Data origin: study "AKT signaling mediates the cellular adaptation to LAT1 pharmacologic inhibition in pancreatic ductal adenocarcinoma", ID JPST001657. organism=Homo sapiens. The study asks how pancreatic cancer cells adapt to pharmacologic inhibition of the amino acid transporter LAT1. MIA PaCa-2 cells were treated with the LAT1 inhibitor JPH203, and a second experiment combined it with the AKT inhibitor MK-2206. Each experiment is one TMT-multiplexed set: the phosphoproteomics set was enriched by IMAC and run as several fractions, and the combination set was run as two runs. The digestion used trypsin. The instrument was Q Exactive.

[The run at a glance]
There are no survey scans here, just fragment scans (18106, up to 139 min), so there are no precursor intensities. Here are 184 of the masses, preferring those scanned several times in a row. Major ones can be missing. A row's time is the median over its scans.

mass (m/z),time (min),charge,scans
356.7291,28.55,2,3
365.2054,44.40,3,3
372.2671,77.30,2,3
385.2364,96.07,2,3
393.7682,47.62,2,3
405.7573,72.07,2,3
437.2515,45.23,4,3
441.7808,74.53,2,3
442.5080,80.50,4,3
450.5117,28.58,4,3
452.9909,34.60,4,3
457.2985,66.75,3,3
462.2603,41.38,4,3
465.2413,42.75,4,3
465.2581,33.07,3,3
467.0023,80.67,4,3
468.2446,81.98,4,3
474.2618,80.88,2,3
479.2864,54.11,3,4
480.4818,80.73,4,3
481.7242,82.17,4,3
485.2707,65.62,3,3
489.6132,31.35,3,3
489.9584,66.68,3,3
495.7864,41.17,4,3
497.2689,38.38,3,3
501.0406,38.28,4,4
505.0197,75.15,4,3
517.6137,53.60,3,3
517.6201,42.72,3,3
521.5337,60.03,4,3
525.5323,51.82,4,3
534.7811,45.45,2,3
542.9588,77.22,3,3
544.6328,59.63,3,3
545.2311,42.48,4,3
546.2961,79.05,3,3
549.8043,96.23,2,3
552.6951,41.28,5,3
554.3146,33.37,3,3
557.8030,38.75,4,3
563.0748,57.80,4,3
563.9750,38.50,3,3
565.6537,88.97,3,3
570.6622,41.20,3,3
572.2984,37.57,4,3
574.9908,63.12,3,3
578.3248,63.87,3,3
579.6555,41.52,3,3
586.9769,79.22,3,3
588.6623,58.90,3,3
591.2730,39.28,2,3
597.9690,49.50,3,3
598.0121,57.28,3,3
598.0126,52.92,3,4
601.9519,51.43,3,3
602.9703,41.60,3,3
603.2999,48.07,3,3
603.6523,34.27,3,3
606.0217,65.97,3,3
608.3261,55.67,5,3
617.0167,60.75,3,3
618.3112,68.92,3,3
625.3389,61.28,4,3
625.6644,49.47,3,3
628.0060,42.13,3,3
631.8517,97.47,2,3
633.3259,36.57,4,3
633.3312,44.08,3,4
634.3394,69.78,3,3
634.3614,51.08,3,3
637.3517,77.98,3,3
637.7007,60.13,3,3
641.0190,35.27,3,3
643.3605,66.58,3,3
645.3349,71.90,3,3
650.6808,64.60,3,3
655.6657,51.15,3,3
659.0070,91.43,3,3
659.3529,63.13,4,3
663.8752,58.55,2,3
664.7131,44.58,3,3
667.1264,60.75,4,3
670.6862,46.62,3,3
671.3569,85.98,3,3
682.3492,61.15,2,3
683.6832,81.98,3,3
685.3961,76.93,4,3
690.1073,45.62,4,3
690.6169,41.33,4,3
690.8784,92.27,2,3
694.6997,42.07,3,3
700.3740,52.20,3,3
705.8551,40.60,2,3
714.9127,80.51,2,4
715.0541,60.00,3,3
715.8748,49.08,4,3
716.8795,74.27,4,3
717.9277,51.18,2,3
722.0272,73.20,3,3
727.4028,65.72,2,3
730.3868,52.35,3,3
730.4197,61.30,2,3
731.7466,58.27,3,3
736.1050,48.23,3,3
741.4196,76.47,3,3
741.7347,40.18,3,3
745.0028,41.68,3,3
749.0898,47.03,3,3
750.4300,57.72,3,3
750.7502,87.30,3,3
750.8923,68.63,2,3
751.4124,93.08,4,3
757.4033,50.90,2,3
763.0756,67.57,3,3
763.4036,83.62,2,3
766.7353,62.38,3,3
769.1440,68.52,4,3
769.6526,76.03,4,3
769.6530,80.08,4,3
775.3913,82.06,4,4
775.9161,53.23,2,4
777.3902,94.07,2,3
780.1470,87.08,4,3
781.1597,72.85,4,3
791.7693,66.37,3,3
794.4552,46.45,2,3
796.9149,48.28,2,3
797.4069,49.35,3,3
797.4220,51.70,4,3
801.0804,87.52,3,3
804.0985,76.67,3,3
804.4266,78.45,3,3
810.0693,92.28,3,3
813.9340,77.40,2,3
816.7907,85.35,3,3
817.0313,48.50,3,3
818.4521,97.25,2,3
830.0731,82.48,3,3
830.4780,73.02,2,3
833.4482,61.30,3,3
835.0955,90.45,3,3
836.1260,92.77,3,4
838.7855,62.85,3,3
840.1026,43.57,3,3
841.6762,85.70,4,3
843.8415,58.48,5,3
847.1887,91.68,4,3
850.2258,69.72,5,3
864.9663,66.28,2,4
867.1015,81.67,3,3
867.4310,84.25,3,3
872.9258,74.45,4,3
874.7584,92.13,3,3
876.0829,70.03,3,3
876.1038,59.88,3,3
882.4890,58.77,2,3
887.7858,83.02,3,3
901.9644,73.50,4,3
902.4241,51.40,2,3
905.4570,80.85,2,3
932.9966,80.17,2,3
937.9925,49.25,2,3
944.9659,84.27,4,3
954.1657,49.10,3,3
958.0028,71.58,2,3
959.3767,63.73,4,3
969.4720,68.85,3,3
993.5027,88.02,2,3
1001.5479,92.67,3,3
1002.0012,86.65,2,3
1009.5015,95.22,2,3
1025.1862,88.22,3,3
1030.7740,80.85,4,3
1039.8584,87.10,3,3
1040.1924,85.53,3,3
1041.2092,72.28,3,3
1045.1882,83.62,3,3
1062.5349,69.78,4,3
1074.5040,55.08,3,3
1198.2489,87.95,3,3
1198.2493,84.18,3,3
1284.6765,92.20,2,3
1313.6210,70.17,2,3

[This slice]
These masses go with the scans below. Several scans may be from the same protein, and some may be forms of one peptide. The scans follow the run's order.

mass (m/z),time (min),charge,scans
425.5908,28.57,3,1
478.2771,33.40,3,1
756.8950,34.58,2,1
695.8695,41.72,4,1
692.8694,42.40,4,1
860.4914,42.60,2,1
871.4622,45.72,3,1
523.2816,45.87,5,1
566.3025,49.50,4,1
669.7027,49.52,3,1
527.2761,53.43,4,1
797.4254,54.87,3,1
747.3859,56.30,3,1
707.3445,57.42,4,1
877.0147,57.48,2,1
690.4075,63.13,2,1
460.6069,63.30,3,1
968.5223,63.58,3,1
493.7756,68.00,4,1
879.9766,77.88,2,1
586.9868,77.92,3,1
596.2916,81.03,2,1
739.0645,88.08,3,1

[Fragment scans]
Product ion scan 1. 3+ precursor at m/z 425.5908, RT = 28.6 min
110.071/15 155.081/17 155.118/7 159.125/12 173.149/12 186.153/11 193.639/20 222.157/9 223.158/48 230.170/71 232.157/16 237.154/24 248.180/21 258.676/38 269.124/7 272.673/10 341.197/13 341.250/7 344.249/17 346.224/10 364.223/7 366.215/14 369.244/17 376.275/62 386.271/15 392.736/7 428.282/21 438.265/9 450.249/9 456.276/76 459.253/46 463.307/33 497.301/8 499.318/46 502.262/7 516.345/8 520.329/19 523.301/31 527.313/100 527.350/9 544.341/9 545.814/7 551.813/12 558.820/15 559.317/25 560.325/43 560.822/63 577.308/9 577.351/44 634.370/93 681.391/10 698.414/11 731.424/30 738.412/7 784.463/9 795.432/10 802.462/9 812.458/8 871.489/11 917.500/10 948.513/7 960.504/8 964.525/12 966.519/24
Fragment annotation: 376.28: y1, 463.31: y2, 232.16: y2^2+, 520.33: y3, 577.35: y4, 634.37: y5, 731.42: y6, 366.22: y6^2+, 802.46: y7, 386.27: b1, 193.64: b1^2+, 237.15: b2^2+, 544.34: b3, 272.67: b3^2+, 698.41: b5, 812.46: b7, 450.25: b8^2+, 560.33: y4-NH3, 871.49: y8-H2O, 456.28: b2-NH3, 527.31: b3-NH3, 681.39: b5-NH3, 341.20: b5-NH3^2+, 738.41: b6-NH3, 795.43: b7-NH3, 516.35: a3, 784.46: a7, 155.08: internal-PG, 269.12: internal-PGGG, 230.17: whole tag
Match: (+229.16)-RSAPGGGSK(+229.16) - almost certain, 99%

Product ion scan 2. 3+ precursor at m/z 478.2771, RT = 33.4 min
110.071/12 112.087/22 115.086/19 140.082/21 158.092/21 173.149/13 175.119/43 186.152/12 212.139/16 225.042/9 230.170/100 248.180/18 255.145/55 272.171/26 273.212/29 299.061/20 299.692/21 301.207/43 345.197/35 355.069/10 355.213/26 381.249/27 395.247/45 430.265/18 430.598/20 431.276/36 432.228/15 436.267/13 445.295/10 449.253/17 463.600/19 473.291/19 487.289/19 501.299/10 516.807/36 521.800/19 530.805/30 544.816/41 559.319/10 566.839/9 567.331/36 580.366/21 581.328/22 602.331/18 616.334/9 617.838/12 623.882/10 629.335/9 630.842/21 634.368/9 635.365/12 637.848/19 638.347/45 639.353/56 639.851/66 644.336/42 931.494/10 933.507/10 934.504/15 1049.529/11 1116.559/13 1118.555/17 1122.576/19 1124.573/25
Fragment annotation: 175.12: y1, 272.17: y2, 644.34: y6, 501.30: y7^2+, 544.82: y8^2+, 345.20: b1, 432.23: b2, 395.25: b3^2+, 487.29: b5^2+, 530.81: b6^2+, 581.33: b7^2+, 158.09: y1-NH3, 255.15: y2-NH3, 521.80: b6-H2O^2+, 112.09: R-NH3 immonium, 230.17: whole tag
Match: (+229.16)-DSK(+229.16)PSSTPR - almost certain, 99%

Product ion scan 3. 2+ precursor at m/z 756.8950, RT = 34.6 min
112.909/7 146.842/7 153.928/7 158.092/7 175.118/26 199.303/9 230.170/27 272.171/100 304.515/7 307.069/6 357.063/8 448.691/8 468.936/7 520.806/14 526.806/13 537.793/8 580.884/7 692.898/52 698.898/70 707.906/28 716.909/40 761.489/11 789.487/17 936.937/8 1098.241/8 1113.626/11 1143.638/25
Fragment annotation: 175.12: y1, 272.17: y2, 789.49: b3, 158.09: y1-NH3, 1143.64: b7-H3PO4, 761.49: a3, 707.91: precursor-H3PO4^2+, 230.17: whole tag
Match: (+229.16)-DSK(+229.16)PSST(+79.97)PR - more likely than not, 75%; or (+229.16)-DSK(+229.16)PS(+79.97)STPR - less likely, 5%; or (+229.16)-DSK(+229.16)PSS(+79.97)TPR - less likely, 5%

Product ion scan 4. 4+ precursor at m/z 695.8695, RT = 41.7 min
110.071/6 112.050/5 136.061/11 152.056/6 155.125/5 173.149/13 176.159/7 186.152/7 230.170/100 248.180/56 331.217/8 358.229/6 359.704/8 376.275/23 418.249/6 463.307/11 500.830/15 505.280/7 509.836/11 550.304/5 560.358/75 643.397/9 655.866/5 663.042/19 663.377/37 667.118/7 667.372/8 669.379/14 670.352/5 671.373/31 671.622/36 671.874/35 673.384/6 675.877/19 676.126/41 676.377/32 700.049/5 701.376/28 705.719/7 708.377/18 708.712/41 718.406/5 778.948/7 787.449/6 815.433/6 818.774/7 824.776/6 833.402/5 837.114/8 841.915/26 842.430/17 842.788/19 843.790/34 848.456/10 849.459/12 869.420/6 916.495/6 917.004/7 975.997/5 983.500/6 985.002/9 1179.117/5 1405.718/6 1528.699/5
Fragment annotation: 376.28: y1, 463.31: y2, 560.36: y3, 983.50: y13^2+, 331.22: b1, 418.25: b2, 505.28: b3, 718.41: b5, 359.70: b5^2+, 841.92: b14^2+, 643.40: y4-H3PO4, 500.83: y5-H3PO4^2+, 701.38: b5-NH3, 833.40: b14-NH3^2+, 230.17: whole tag
Match: (+229.16)-TSSGRPPSQPNTQDK(+229.16)T(+79.97)PSK(+229.16) - highly likely, 95%; or (+229.16)-TSSGRPPS(+79.97)QPNTQDK(+229.16)TPSK(+229.16) - less likely, 5%

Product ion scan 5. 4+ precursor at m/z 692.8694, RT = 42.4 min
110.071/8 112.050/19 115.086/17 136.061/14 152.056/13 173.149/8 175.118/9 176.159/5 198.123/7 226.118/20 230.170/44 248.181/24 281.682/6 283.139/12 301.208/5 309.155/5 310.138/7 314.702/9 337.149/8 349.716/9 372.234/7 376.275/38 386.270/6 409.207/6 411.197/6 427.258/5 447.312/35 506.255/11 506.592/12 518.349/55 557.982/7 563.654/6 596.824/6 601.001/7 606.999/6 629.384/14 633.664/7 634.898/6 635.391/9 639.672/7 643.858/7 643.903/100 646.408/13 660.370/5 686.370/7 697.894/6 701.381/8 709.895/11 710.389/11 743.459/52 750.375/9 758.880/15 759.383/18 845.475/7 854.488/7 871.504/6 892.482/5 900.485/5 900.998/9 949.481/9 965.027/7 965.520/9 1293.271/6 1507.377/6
Fragment annotation: 376.28: y1, 447.31: y2, 518.35: y3, 646.41: y4, 743.46: y5, 372.23: y5^2+, 386.27: b1, 758.88: b11^2+, 506.26: b11^3+, 949.48: b15^2+, 629.38: y4-NH3, 854.49: y6-NH3, 349.72: b4-H3PO4^2+, 709.90: b11-H3PO4^2+, 900.49: b15-H3PO4^2+, 283.14: internal-PGQ, 310.14: internal-PPD, 409.21: internal-PPDV, 411.20: internal-PGQQ, 230.17: whole tag, 506.59: b11^3+ 13C, 759.38: b11^2+ 13C
Match: (+229.16)-RRSS(+79.97)PSARPPDVPGQQPQAAK(+229.16) - more likely than not, 65%; or (+229.16)-RRS(+79.97)SPSARPPDVPGQQPQAAK(+229.16) - less likely, 20%

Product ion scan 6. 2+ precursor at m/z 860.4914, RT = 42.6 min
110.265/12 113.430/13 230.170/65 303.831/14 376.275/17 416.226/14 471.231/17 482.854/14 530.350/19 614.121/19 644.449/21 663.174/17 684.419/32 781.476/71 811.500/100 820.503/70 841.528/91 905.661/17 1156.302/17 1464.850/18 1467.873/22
Fragment annotation: 376.28: y1, 530.35: y3, 684.42: y5, 781.48: y6, 644.45: b2, 841.53: b4-H3PO4, 811.50: precursor-H3PO4^2+, 230.17: whole tag
Match: (+229.16)-GK(+229.16)QS(+79.97)PPGPGK(+229.16) - almost certain, 99%

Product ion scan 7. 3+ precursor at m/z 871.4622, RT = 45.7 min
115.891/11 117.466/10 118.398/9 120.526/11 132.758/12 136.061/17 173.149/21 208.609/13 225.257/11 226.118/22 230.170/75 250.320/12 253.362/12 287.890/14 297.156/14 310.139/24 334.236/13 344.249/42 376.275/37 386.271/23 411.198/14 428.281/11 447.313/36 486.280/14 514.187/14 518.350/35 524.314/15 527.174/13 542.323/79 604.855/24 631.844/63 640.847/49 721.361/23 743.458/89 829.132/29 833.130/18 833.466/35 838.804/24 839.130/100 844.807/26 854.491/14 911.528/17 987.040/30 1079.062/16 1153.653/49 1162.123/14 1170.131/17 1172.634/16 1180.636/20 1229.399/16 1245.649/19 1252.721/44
Fragment annotation: 376.28: y1, 447.31: y2, 518.35: y3, 743.46: y5, 1153.65: y9, 1252.72: y10, 987.04: y17^2+, 386.27: b1, 854.49: y6-NH3, 542.32: b3-H3PO4, 631.84: b10-H3PO4^2+, 721.36: b11-H2O^2+, 838.80: precursor-H3PO4^3+, 226.12: internal-QP, 297.16: internal-PQA, 310.14: internal-PPD, 411.20: internal-PGQQ, 230.17: whole tag
Match: (+229.16)-RSS(+79.97)PSARPPDVPGQQPQAAK(+229.16) - more likely than not, 80%; or (+229.16)-RS(+79.97)SPSARPPDVPGQQPQAAK(+229.16) - less likely, 5%

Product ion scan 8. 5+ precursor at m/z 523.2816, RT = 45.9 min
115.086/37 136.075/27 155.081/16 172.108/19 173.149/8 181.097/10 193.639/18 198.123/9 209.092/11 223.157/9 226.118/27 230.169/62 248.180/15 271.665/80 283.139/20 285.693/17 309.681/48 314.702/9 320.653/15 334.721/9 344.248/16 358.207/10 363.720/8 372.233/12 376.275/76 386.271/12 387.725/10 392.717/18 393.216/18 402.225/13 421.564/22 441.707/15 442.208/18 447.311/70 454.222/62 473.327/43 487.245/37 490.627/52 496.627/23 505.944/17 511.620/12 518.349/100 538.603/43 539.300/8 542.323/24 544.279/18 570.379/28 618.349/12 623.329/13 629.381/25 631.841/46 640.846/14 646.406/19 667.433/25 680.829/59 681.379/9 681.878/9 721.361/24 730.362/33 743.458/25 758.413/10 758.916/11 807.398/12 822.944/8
Fragment annotation: 376.28: y1, 447.31: y2, 518.35: y3, 646.41: y4, 743.46: y5, 372.23: y5^2+, 386.27: b1, 193.64: b1^2+, 320.65: b3^2+, 680.83: b10^2+, 454.22: b10^3+, 730.36: b11^2+, 487.25: b11^3+, 807.40: b13^2+, 538.60: b13^3+, 629.38: y4-NH3, 363.72: y5-NH3^2+, 618.35: y10-NH3^2+, 542.32: b3-H3PO4, 271.67: b3-H3PO4^2+, 631.84: b10-H3PO4^2+, 681.38: b11-H3PO4^2+, 721.36: b11-H2O^2+, 758.41: b13-H3PO4^2+, 155.08: internal-PG, 198.12: internal-QP-CO, 226.12: internal-QP, 283.14: internal-PGQ, 230.17: whole tag, 681.88: b11-H3PO4^2+ 13C, 758.92: b13-H3PO4^2+ 13C
Match: (+229.16)-RSS(+79.97)PSARPPDVPGQQPQAAK(+229.16) - highly likely, 85%; or (+229.16)-RS(+79.97)SPSARPPDVPGQQPQAAK(+229.16) - less likely, 15%

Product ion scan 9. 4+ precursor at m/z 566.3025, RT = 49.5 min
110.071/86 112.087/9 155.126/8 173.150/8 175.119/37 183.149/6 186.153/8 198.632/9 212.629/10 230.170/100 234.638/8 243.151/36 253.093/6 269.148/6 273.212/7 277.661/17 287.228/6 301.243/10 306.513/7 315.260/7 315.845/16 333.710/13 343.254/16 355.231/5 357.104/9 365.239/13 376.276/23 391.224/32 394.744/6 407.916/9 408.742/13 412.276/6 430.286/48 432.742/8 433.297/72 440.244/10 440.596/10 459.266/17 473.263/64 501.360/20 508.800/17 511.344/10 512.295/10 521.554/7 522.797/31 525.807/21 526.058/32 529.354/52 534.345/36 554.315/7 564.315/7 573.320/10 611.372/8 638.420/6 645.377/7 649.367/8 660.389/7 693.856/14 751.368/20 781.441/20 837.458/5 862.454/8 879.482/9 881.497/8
Fragment annotation: 175.12: y1, 243.15: y4^2+, 343.25: b1, 430.29: b2, 529.35: b3, 333.71: b4^2+, 781.44: b5, 391.22: b5^2+, 234.64: y4-NH3^2+, 554.32: y5-H3PO4, 277.66: y5-H3PO4^2+, 879.48: y8-H3PO4, 440.24: y8-H3PO4^2+, 412.28: b2-H2O, 511.34: b3-H2O, 315.26: a1, 501.36: a3, 110.07: H immonium, 112.09: R-NH3 immonium, 230.17: whole tag
Match: (+229.16)-LSVHDM(+15.99)K(+229.16)PLDS(+79.97)PGRR - almost certain, 99%

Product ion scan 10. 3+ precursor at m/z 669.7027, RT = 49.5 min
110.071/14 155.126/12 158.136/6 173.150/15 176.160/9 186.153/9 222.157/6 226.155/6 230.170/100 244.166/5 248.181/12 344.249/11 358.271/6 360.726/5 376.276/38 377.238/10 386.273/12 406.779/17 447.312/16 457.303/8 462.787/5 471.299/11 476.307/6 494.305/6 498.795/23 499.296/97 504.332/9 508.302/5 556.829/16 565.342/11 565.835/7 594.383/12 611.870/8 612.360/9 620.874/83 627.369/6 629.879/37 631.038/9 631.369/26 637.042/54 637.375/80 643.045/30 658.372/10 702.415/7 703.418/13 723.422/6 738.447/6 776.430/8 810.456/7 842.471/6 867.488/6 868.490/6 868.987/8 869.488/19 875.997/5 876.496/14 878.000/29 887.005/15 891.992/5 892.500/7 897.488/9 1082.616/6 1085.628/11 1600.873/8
Fragment annotation: 376.28: y1, 447.31: y2, 594.38: y3, 723.42: y4, 810.46: y5, 897.49: y6, 386.27: b1, 406.78: b3-H3PO4^2+, 471.30: b4-H3PO4^2+, 658.37: b8-H3PO4^2+, 637.04: precursor-H3PO4^3+, 230.17: whole tag, 637.38: precursor-H3PO4^3+ 13C
Match: (+229.16)-RK(+229.16)S(+79.97)EASSEFAK(+229.16) - almost certain, 99%

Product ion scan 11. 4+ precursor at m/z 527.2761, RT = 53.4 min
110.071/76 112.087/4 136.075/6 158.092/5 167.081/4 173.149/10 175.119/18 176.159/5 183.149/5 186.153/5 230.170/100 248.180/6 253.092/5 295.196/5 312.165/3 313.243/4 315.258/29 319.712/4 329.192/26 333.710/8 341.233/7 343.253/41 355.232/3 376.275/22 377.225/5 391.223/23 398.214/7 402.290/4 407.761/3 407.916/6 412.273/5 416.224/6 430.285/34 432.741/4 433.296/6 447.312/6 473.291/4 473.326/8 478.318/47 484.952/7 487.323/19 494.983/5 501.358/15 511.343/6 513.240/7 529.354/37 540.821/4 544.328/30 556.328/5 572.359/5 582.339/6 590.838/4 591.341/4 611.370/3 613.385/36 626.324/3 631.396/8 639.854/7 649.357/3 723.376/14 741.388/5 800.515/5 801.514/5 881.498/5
Compared with scan 9, the neutral mass is about 156.11 Da lighter. Shared peaks include scan 9's b1, b2, b3, b4^2+, b5^2+ and y1.
Fragment annotation: 175.12: y1, 329.19: y3, 343.25: b1, 430.29: b2, 529.35: b3, 333.71: b4^2+, 391.22: b5^2+, 158.09: y1-NH3, 312.17: y3-NH3, 398.21: y4-H3PO4, 513.24: y5-H3PO4, 626.32: y6-H3PO4, 723.38: y7-H3PO4, 540.82: y8-H3PO4^2+, 412.27: b2-H2O, 511.34: b3-H2O, 315.26: a1, 402.29: a2, 501.36: a3, 253.09: internal-HD, 110.07: H immonium, 112.09: R-NH3 immonium, 230.17: whole tag
Match: (+229.16)-LSVHDM(+15.99)K(+229.16)PLDS(+79.97)PGR - almost certain, 99%

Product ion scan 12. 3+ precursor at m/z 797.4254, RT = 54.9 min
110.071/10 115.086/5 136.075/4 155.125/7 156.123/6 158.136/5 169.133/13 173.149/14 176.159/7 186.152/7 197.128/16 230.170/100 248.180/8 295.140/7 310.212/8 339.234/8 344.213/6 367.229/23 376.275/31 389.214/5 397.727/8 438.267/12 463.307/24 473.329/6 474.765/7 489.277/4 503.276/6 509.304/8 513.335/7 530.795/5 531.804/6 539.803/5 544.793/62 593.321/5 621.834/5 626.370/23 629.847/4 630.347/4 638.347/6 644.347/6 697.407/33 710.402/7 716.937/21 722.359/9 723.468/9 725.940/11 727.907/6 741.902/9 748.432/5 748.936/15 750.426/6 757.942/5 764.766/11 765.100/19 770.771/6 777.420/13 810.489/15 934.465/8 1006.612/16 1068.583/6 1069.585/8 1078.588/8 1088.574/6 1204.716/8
Fragment annotation: 376.28: y1, 463.31: y2, 626.37: y3, 697.41: y4, 810.49: y5, 1006.61: y7, 1204.72: y9, 367.23: b1, 438.27: b2, 509.30: b3, 638.35: b4, 397.73: b5^2+, 474.77: b7^2+, 503.28: b8^2+, 777.42: b5-NH3, 389.21: b5-NH3^2+, 1088.57: b9-H3PO4, 544.79: b9-H3PO4^2+, 593.32: b10-H3PO4^2+, 741.90: b13-H3PO4^2+, 339.23: a1, 764.77: precursor-H3PO4^3+, 169.13: internal-PV-CO, 197.13: internal-PV, 310.21: internal-PVI, 110.07: H immonium, 136.08: Y immonium, 230.17: whole tag, 765.10: precursor-H3PO4^3+ 13C
Match: (+229.16)-HAAERPGGT(+79.97)PTPVIAYSK(+229.16) - almost certain, 99%

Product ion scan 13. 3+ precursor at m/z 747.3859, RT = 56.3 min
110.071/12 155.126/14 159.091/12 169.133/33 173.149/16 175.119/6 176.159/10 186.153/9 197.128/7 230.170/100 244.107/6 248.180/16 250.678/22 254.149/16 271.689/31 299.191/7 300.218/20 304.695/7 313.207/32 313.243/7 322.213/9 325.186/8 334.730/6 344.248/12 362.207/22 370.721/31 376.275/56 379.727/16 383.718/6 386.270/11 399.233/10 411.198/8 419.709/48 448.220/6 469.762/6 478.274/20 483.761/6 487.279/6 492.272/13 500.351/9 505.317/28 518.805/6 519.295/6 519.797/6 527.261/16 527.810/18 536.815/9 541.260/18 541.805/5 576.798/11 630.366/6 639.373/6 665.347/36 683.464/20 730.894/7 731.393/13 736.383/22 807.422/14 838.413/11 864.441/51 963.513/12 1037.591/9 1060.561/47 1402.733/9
Fragment annotation: 376.28: y1, 505.32: y2, 665.35: y3, 736.38: y4, 807.42: y5, 864.44: y6, 963.51: y7, 1060.56: y8, 1402.73: y11, 386.27: b1, 271.69: b2^2+, 838.41: b4, 419.71: b4^2+, 448.22: b5^2+, 541.26: b6^2+, 313.21: b3-H3PO4^2+, 370.72: b4-H3PO4^2+, 411.20: b4-NH3^2+, 399.23: b5-H3PO4^2+, 492.27: b6-H3PO4^2+, 541.81: b7-H3PO4^2+, 169.13: internal-VP-CO, 197.13: internal-VP, 244.11: internal-GW, 254.15: internal-PVG, 325.19: internal-PVGA, 159.09: W immonium, 230.17: whole tag
Match: (+229.16)-RRT(+79.97)N(+0.98)GWVPVGAAC(+57.02)EK(+229.16) - highly likely, 90%

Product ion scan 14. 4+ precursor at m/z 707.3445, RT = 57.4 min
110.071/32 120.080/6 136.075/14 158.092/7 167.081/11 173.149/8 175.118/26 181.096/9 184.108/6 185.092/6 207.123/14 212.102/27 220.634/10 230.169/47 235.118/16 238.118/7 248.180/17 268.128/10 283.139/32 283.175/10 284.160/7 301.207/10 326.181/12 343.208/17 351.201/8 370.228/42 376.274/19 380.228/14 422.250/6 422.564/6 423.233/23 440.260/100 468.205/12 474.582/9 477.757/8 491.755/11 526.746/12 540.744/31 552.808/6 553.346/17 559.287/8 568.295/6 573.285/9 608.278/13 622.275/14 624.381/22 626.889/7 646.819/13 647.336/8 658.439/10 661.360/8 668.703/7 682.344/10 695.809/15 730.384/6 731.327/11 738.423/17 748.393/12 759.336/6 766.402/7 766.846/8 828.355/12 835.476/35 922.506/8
Fragment annotation: 175.12: y1, 343.21: y3, 440.26: y4, 220.63: y4^2+, 553.35: y5, 624.38: y6, 738.42: y7, 835.48: y8, 922.51: y9, 301.21: b1, 468.21: b2, 622.28: b4, 759.34: b5, 540.74: b8^2+, 695.81: b10^2+, 731.33: b11^2+, 766.85: b12^2+, 158.09: y1-NH3, 326.18: y3-NH3, 422.25: y4-H2O, 423.23: y4-NH3, 370.23: b2-H3PO4, 661.36: b5-H3PO4, 748.39: b6-H3PO4, 828.36: b6-H2O, 491.76: b8-H3PO4^2+, 573.29: b9-H3PO4^2+, 646.82: b10-H3PO4^2+, 682.34: b11-H3PO4^2+, 167.08: internal-SP-H2O, 184.11: internal-PN-CO, 185.09: internal-SP, 207.12: internal-PH-CO, 212.10: internal-PN, 235.12: internal-PH, 283.14: internal-PNA, 110.07: H immonium, 120.08: F immonium, 136.08: Y immonium, 230.17: whole tag
Match: (+229.16)-AS(+79.97)PGHSPHYFAASSPTSPNALPPAR - almost certain, 99%

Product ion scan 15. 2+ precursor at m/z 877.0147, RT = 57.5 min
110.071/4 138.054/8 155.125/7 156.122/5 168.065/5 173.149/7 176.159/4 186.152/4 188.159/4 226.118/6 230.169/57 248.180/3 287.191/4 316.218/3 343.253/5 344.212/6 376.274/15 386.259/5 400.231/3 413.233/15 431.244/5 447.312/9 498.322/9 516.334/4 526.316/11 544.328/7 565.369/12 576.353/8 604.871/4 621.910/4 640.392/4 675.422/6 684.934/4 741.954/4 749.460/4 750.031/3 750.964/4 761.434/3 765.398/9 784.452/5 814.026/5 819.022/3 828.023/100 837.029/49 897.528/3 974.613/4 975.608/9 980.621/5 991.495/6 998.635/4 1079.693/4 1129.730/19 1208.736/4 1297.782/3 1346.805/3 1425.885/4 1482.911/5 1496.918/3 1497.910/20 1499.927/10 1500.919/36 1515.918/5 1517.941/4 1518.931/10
Fragment annotation: 376.27: y1, 447.31: y2, 576.35: y3, 675.42: y4, 1129.73: y6, 565.37: y6^2+, 621.91: y7^2+, 287.19: b1, 344.21: b2, 684.93: y9-H3PO4^2+, 413.23: b3-H3PO4, 526.32: b4-H3PO4, 980.62: b6-H3PO4, 1079.69: b7-H3PO4, 1208.74: b8-H3PO4, 604.87: b8-H3PO4^2+, 640.39: b9-H3PO4^2+, 316.22: a2, 828.02: precursor-H3PO4^2+, 230.17: whole tag
Match: (+229.16)-GGS(+79.97)LPK(+229.16)VEAK(+229.16) - almost certain, 99%

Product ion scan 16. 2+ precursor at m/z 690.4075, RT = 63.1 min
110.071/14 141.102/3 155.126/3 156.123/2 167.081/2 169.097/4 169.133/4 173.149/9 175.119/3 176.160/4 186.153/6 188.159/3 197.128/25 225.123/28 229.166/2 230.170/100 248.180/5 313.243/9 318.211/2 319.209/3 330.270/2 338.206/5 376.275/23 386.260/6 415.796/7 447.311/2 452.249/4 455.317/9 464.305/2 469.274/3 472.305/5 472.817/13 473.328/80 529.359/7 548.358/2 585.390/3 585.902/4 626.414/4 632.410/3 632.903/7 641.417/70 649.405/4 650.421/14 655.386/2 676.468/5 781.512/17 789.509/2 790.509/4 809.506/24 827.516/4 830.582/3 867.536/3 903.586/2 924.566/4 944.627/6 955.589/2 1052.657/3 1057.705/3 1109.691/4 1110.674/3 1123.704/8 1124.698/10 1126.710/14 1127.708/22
Fragment annotation: 376.28: y1, 473.33: y2, 830.58: y3, 944.63: y4, 472.82: y4^2+, 1057.71: y5, 529.36: y5^2+, 585.90: y6^2+, 455.32: y2-H2O, 464.31: y4-NH3^2+, 225.12: b2-H3PO4, 338.21: b3-H3PO4, 452.25: b4-H3PO4, 809.51: b5-H3PO4, 641.42: precursor-H3PO4^2+, 472.31: internal-NK(+229.16), 585.39: internal-LNK(+229.16), 230.17: whole tag
Match: (+42.01)-S(+79.97)LLNK(+229.16)PK(+229.16) - almost certain, 99%

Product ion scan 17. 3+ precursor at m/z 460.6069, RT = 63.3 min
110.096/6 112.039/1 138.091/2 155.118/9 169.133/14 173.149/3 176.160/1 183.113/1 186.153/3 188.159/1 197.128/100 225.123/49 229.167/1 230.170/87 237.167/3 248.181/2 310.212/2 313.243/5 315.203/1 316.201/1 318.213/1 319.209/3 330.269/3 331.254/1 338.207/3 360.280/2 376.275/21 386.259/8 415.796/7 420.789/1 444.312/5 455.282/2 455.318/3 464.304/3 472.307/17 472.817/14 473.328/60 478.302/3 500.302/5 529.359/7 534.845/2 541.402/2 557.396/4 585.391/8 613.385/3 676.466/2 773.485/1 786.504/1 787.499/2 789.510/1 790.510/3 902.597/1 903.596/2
The same neutral mass as scan 16, at another charge and at about the same time. Recurring here: that scan's y1, y2, y4^2+ and y5^2+.
Fragment annotation: 376.28: y1, 473.33: y2, 237.17: y2^2+, 415.80: y3^2+, 472.82: y4^2+, 529.36: y5^2+, 455.32: y2-H2O, 464.30: y4-NH3^2+, 225.12: b2-H3PO4, 338.21: b3-H3PO4, 585.39: internal-LNK(+229.16), 230.17: whole tag
Match: (+42.01)-S(+79.97)LLNK(+229.16)PK(+229.16) - almost certain, 99%

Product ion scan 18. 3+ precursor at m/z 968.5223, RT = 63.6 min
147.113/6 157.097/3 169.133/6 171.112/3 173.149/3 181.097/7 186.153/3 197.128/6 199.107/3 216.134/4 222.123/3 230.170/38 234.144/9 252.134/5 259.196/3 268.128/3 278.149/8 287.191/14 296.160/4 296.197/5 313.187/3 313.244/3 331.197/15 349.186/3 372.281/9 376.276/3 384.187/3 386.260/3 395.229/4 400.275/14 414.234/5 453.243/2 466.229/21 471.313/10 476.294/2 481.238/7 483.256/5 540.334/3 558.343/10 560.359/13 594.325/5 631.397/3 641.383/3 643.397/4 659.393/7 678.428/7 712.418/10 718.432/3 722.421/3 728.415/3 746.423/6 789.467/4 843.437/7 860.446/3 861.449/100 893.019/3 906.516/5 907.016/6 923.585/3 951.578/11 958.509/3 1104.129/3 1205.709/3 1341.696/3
Fragment annotation: no assignments
Match: not identified

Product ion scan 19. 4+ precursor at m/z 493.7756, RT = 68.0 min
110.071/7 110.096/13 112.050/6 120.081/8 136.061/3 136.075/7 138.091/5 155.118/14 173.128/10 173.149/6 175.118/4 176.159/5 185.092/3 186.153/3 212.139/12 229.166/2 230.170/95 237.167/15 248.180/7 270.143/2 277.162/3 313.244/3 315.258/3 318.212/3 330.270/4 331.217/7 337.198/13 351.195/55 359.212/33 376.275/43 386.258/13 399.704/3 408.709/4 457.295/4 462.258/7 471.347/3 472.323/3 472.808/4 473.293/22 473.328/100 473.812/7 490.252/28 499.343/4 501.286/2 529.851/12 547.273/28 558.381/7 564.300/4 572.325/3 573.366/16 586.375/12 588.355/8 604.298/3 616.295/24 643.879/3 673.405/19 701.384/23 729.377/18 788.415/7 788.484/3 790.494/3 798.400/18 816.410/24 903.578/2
Fragment annotation: 376.28: y1, 473.33: y2, 237.17: y2^2+, 588.36: y3, 529.85: y5^2+, 573.37: y6^2+, 359.21: b1, 490.25: b2, 547.27: b3, 616.30: b4-H3PO4, 729.38: b5-H3PO4, 816.41: b6-H3PO4, 643.88: b8-H3PO4^2+, 331.22: a1, 462.26: a2, 471.35: internal-IK(+229.16), 473.29: internal-K(+229.16)D, 558.38: internal-SIK(+229.16), 586.38: internal-IK(+229.16)D, 673.41: internal-SIK(+229.16)D, 230.17: whole tag
Match: (+229.16)-EMGS(+79.97)LSIK(+229.16)DPK(+229.16) - highly likely, 95%

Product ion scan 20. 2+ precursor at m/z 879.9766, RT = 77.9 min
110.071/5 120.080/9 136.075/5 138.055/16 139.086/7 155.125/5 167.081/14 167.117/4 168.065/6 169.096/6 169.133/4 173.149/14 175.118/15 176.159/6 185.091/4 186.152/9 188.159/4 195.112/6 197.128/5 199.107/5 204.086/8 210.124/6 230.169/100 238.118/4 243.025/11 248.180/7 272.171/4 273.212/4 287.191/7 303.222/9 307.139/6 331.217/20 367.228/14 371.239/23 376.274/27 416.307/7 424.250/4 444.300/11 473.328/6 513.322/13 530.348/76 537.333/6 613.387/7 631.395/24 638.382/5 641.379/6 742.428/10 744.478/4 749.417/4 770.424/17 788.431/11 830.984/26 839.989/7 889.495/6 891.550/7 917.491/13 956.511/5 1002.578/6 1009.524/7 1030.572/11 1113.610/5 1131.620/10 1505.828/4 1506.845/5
Fragment annotation: 376.27: y1, 530.35: y3, 631.40: y4, 744.48: y5, 891.55: y6, 331.22: b1, 444.30: b2, 613.39: y4-H2O, 1002.58: y7-H2O, 513.32: b3-H3PO4, 641.38: b4-H3PO4, 770.42: b5-H3PO4, 917.49: b6-H3PO4, 1030.57: b7-H3PO4, 1131.62: b8-H3PO4, 303.22: a1, 416.31: a2, 830.98: precursor-H3PO4^2+, 199.11: internal-TP, 120.08: F immonium, 230.17: whole tag
Match: (+229.16)-TIS(+79.97)QEFLTPGK(+229.16) - almost certain, 99%

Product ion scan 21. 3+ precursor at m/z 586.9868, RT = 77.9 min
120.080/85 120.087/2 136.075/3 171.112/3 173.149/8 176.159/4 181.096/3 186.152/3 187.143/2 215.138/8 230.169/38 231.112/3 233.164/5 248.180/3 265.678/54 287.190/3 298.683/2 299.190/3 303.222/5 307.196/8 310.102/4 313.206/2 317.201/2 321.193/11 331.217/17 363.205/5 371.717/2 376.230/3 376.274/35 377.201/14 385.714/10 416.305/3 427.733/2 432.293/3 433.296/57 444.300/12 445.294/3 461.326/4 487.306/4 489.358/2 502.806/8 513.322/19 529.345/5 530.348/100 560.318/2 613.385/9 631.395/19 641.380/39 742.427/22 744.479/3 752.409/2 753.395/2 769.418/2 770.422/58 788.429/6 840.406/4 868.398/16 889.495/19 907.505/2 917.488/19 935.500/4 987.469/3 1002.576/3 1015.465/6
Same neutral mass as scan 20, at another charge and at about the same time. The peaks in common include that scan's b1, b2, y1, y3, y4 and y5.
Fragment annotation: 376.27: y1, 433.30: y2, 530.35: y3, 265.68: y3^2+, 631.40: y4, 744.48: y5, 331.22: b1, 444.30: b2, 868.40: b5, 1015.47: b6, 613.39: y4-H2O, 307.20: y4-H2O^2+, 1002.58: y7-H2O, 513.32: b3-H3PO4, 641.38: b4-H3PO4, 770.42: b5-H3PO4, 917.49: b6-H3PO4, 303.22: a1, 416.31: a2, 840.41: a5, 987.47: a6, 187.14: internal-LT-CO, 215.14: internal-LT, 120.08: F immonium, 230.17: whole tag
Match: (+229.16)-TIS(+79.97)QEFLTPGK(+229.16) - almost certain, 99%

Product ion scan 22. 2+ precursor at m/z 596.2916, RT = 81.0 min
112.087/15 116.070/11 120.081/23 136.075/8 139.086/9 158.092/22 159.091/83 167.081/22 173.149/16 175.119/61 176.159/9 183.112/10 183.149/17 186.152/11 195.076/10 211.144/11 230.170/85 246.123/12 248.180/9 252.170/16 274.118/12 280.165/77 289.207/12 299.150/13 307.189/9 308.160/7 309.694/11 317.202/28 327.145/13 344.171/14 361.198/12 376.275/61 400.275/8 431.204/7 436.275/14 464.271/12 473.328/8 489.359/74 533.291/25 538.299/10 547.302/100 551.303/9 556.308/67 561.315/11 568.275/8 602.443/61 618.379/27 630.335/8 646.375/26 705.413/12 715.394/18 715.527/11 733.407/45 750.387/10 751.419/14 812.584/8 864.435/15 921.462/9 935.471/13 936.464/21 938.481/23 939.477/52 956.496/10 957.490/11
Fragment annotation: 175.12: y1, 361.20: y2, 561.32: y4, 317.20: b1, 464.27: b2, 158.09: y1-NH3, 344.17: y2-NH3, 431.20: y3-NH3, 630.34: y5-H3PO4, 533.29: b3-H3PO4, 646.38: b4-H3PO4, 733.41: b5-H3PO4, 289.21: a1, 436.28: a2, 547.30: precursor-H3PO4^2+, 112.09: R-NH3 immonium, 120.08: F immonium, 159.09: W immonium, 230.17: whole tag
Match: (+229.16)-SFS(+79.97)LSWR - highly likely, 95%; or (+229.16)-SFSLS(+79.97)WR - less likely, 5%

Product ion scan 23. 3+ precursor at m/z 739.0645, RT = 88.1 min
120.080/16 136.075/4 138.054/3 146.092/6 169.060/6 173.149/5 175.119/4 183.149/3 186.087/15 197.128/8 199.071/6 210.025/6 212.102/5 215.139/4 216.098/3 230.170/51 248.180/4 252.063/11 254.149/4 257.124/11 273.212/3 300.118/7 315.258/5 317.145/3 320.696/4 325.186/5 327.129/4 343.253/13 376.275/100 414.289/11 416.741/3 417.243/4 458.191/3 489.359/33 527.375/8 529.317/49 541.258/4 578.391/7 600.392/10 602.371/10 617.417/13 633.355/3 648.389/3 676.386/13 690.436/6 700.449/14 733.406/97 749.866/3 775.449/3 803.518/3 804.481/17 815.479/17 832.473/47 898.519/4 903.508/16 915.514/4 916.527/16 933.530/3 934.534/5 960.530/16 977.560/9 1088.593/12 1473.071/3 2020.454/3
Fragment annotation: 376.28: y1, 489.36: y2, 617.42: y3, 343.25: b1, 414.29: b2, 529.32: b3, 676.39: b4, 733.41: b5, 832.47: b6, 903.51: b7, 960.53: b8, 1088.59: b9, 600.39: y3-NH3, 700.45: y4-H3PO4, 815.48: y5-H3PO4, 916.53: y6-H3PO4, 315.26: a1, 648.39: a4, 804.48: a6, 186.09: internal-GQ, 197.13: internal-LT-H2O, 215.14: internal-LT, 257.12: internal-AGQ, 120.08: F immonium, 230.17: whole tag
Match: (+229.16)-LADFGVAGQLTDT(+79.97)QIK(+229.16) - almost certain, 98%

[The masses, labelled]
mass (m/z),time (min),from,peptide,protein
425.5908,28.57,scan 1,(+229.16)-RSAPGGGSK(+229.16),NPM1
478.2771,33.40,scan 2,(+229.16)-DSK(+229.16)PSSTPR,NPM1
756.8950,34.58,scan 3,(+229.16)-DSK(+229.16)PSST(+79.97)PR (site uncertain),NPM1
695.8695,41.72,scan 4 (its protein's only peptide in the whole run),(+229.16)-TSSGRPPSQPNTQDK(+229.16)T(+79.97)PSK(+229.16) (site uncertain),CIZ1 (rests on one peptide)
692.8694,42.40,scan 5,(+229.16)-RRSS(+79.97)PSARPPDVPGQQPQAAK(+229.16) (site uncertain),ZFP91
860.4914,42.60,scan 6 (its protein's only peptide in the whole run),(+229.16)-GK(+229.16)QS(+79.97)PPGPGK(+229.16),ZNF217 (rests on one peptide)
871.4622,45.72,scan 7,(+229.16)-RSS(+79.97)PSARPPDVPGQQPQAAK(+229.16) (site uncertain),ZFP91
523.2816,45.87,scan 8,(+229.16)-RSS(+79.97)PSARPPDVPGQQPQAAK(+229.16) (site uncertain),ZFP91
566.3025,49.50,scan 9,(+229.16)-LSVHDM(+15.99)K(+229.16)PLDS(+79.97)PGRR,TRIP11
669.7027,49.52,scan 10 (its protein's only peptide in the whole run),(+229.16)-RK(+229.16)S(+79.97)EASSEFAK(+229.16),DHX38 (rests on one peptide)
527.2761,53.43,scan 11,(+229.16)-LSVHDM(+15.99)K(+229.16)PLDS(+79.97)PGR,TRIP11
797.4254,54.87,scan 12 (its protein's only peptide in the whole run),(+229.16)-HAAERPGGT(+79.97)PTPVIAYSK(+229.16),ZBTB4 (rests on one peptide)
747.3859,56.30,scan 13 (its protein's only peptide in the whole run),(+229.16)-RRT(+79.97)N(+0.98)GWVPVGAAC(+57.02)EK(+229.16),BAHD1 (rests on one peptide)
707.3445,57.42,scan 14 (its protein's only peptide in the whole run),(+229.16)-AS(+79.97)PGHSPHYFAASSPTSPNALPPAR,NUP210 (rests on one peptide)
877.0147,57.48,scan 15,(+229.16)-GGS(+79.97)LPK(+229.16)VEAK(+229.16),NPM1
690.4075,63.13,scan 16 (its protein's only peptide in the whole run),(+42.01)-S(+79.97)LLNK(+229.16)PK(+229.16),SNRPD2 (rests on one peptide)
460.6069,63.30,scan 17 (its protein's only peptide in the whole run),(+42.01)-S(+79.97)LLNK(+229.16)PK(+229.16),SNRPD2 (rests on one peptide)
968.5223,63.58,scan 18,unassigned,-
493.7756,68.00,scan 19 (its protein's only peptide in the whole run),(+229.16)-EMGS(+79.97)LSIK(+229.16)DPK(+229.16),STK10 (rests on one peptide)
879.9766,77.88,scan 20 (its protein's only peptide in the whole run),(+229.16)-TIS(+79.97)QEFLTPGK(+229.16),NEXN (rests on one peptide)
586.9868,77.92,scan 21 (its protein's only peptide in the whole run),(+229.16)-TIS(+79.97)QEFLTPGK(+229.16),NEXN (rests on one peptide)
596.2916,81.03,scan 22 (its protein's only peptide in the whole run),(+229.16)-SFS(+79.97)LSWR (site uncertain),RALGAPA2 (rests on one peptide)
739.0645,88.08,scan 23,(+229.16)-LADFGVAGQLTDT(+79.97)QIK(+229.16),STK24 (or a close relative)

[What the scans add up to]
- Scans 1, 2, 3 and 15: 3 peptides of Nucleophosmin (NPM1, P06748). These scans cover residues 142-150, 213-221 and 258-267 of its 294 residues.
- Scans 5, 7 and 8: 2 peptides of E3 ubiquitin-protein ligase ZFP91 (ZFP91, Q96JP5). These scans cover residues 80-100 of its 570 residues.
- Scans 9 and 11: 2 peptides of Thyroid receptor-interacting protein 11 (TRIP11, Q15643). These scans cover residues 1881-1895 of its 1979 residues.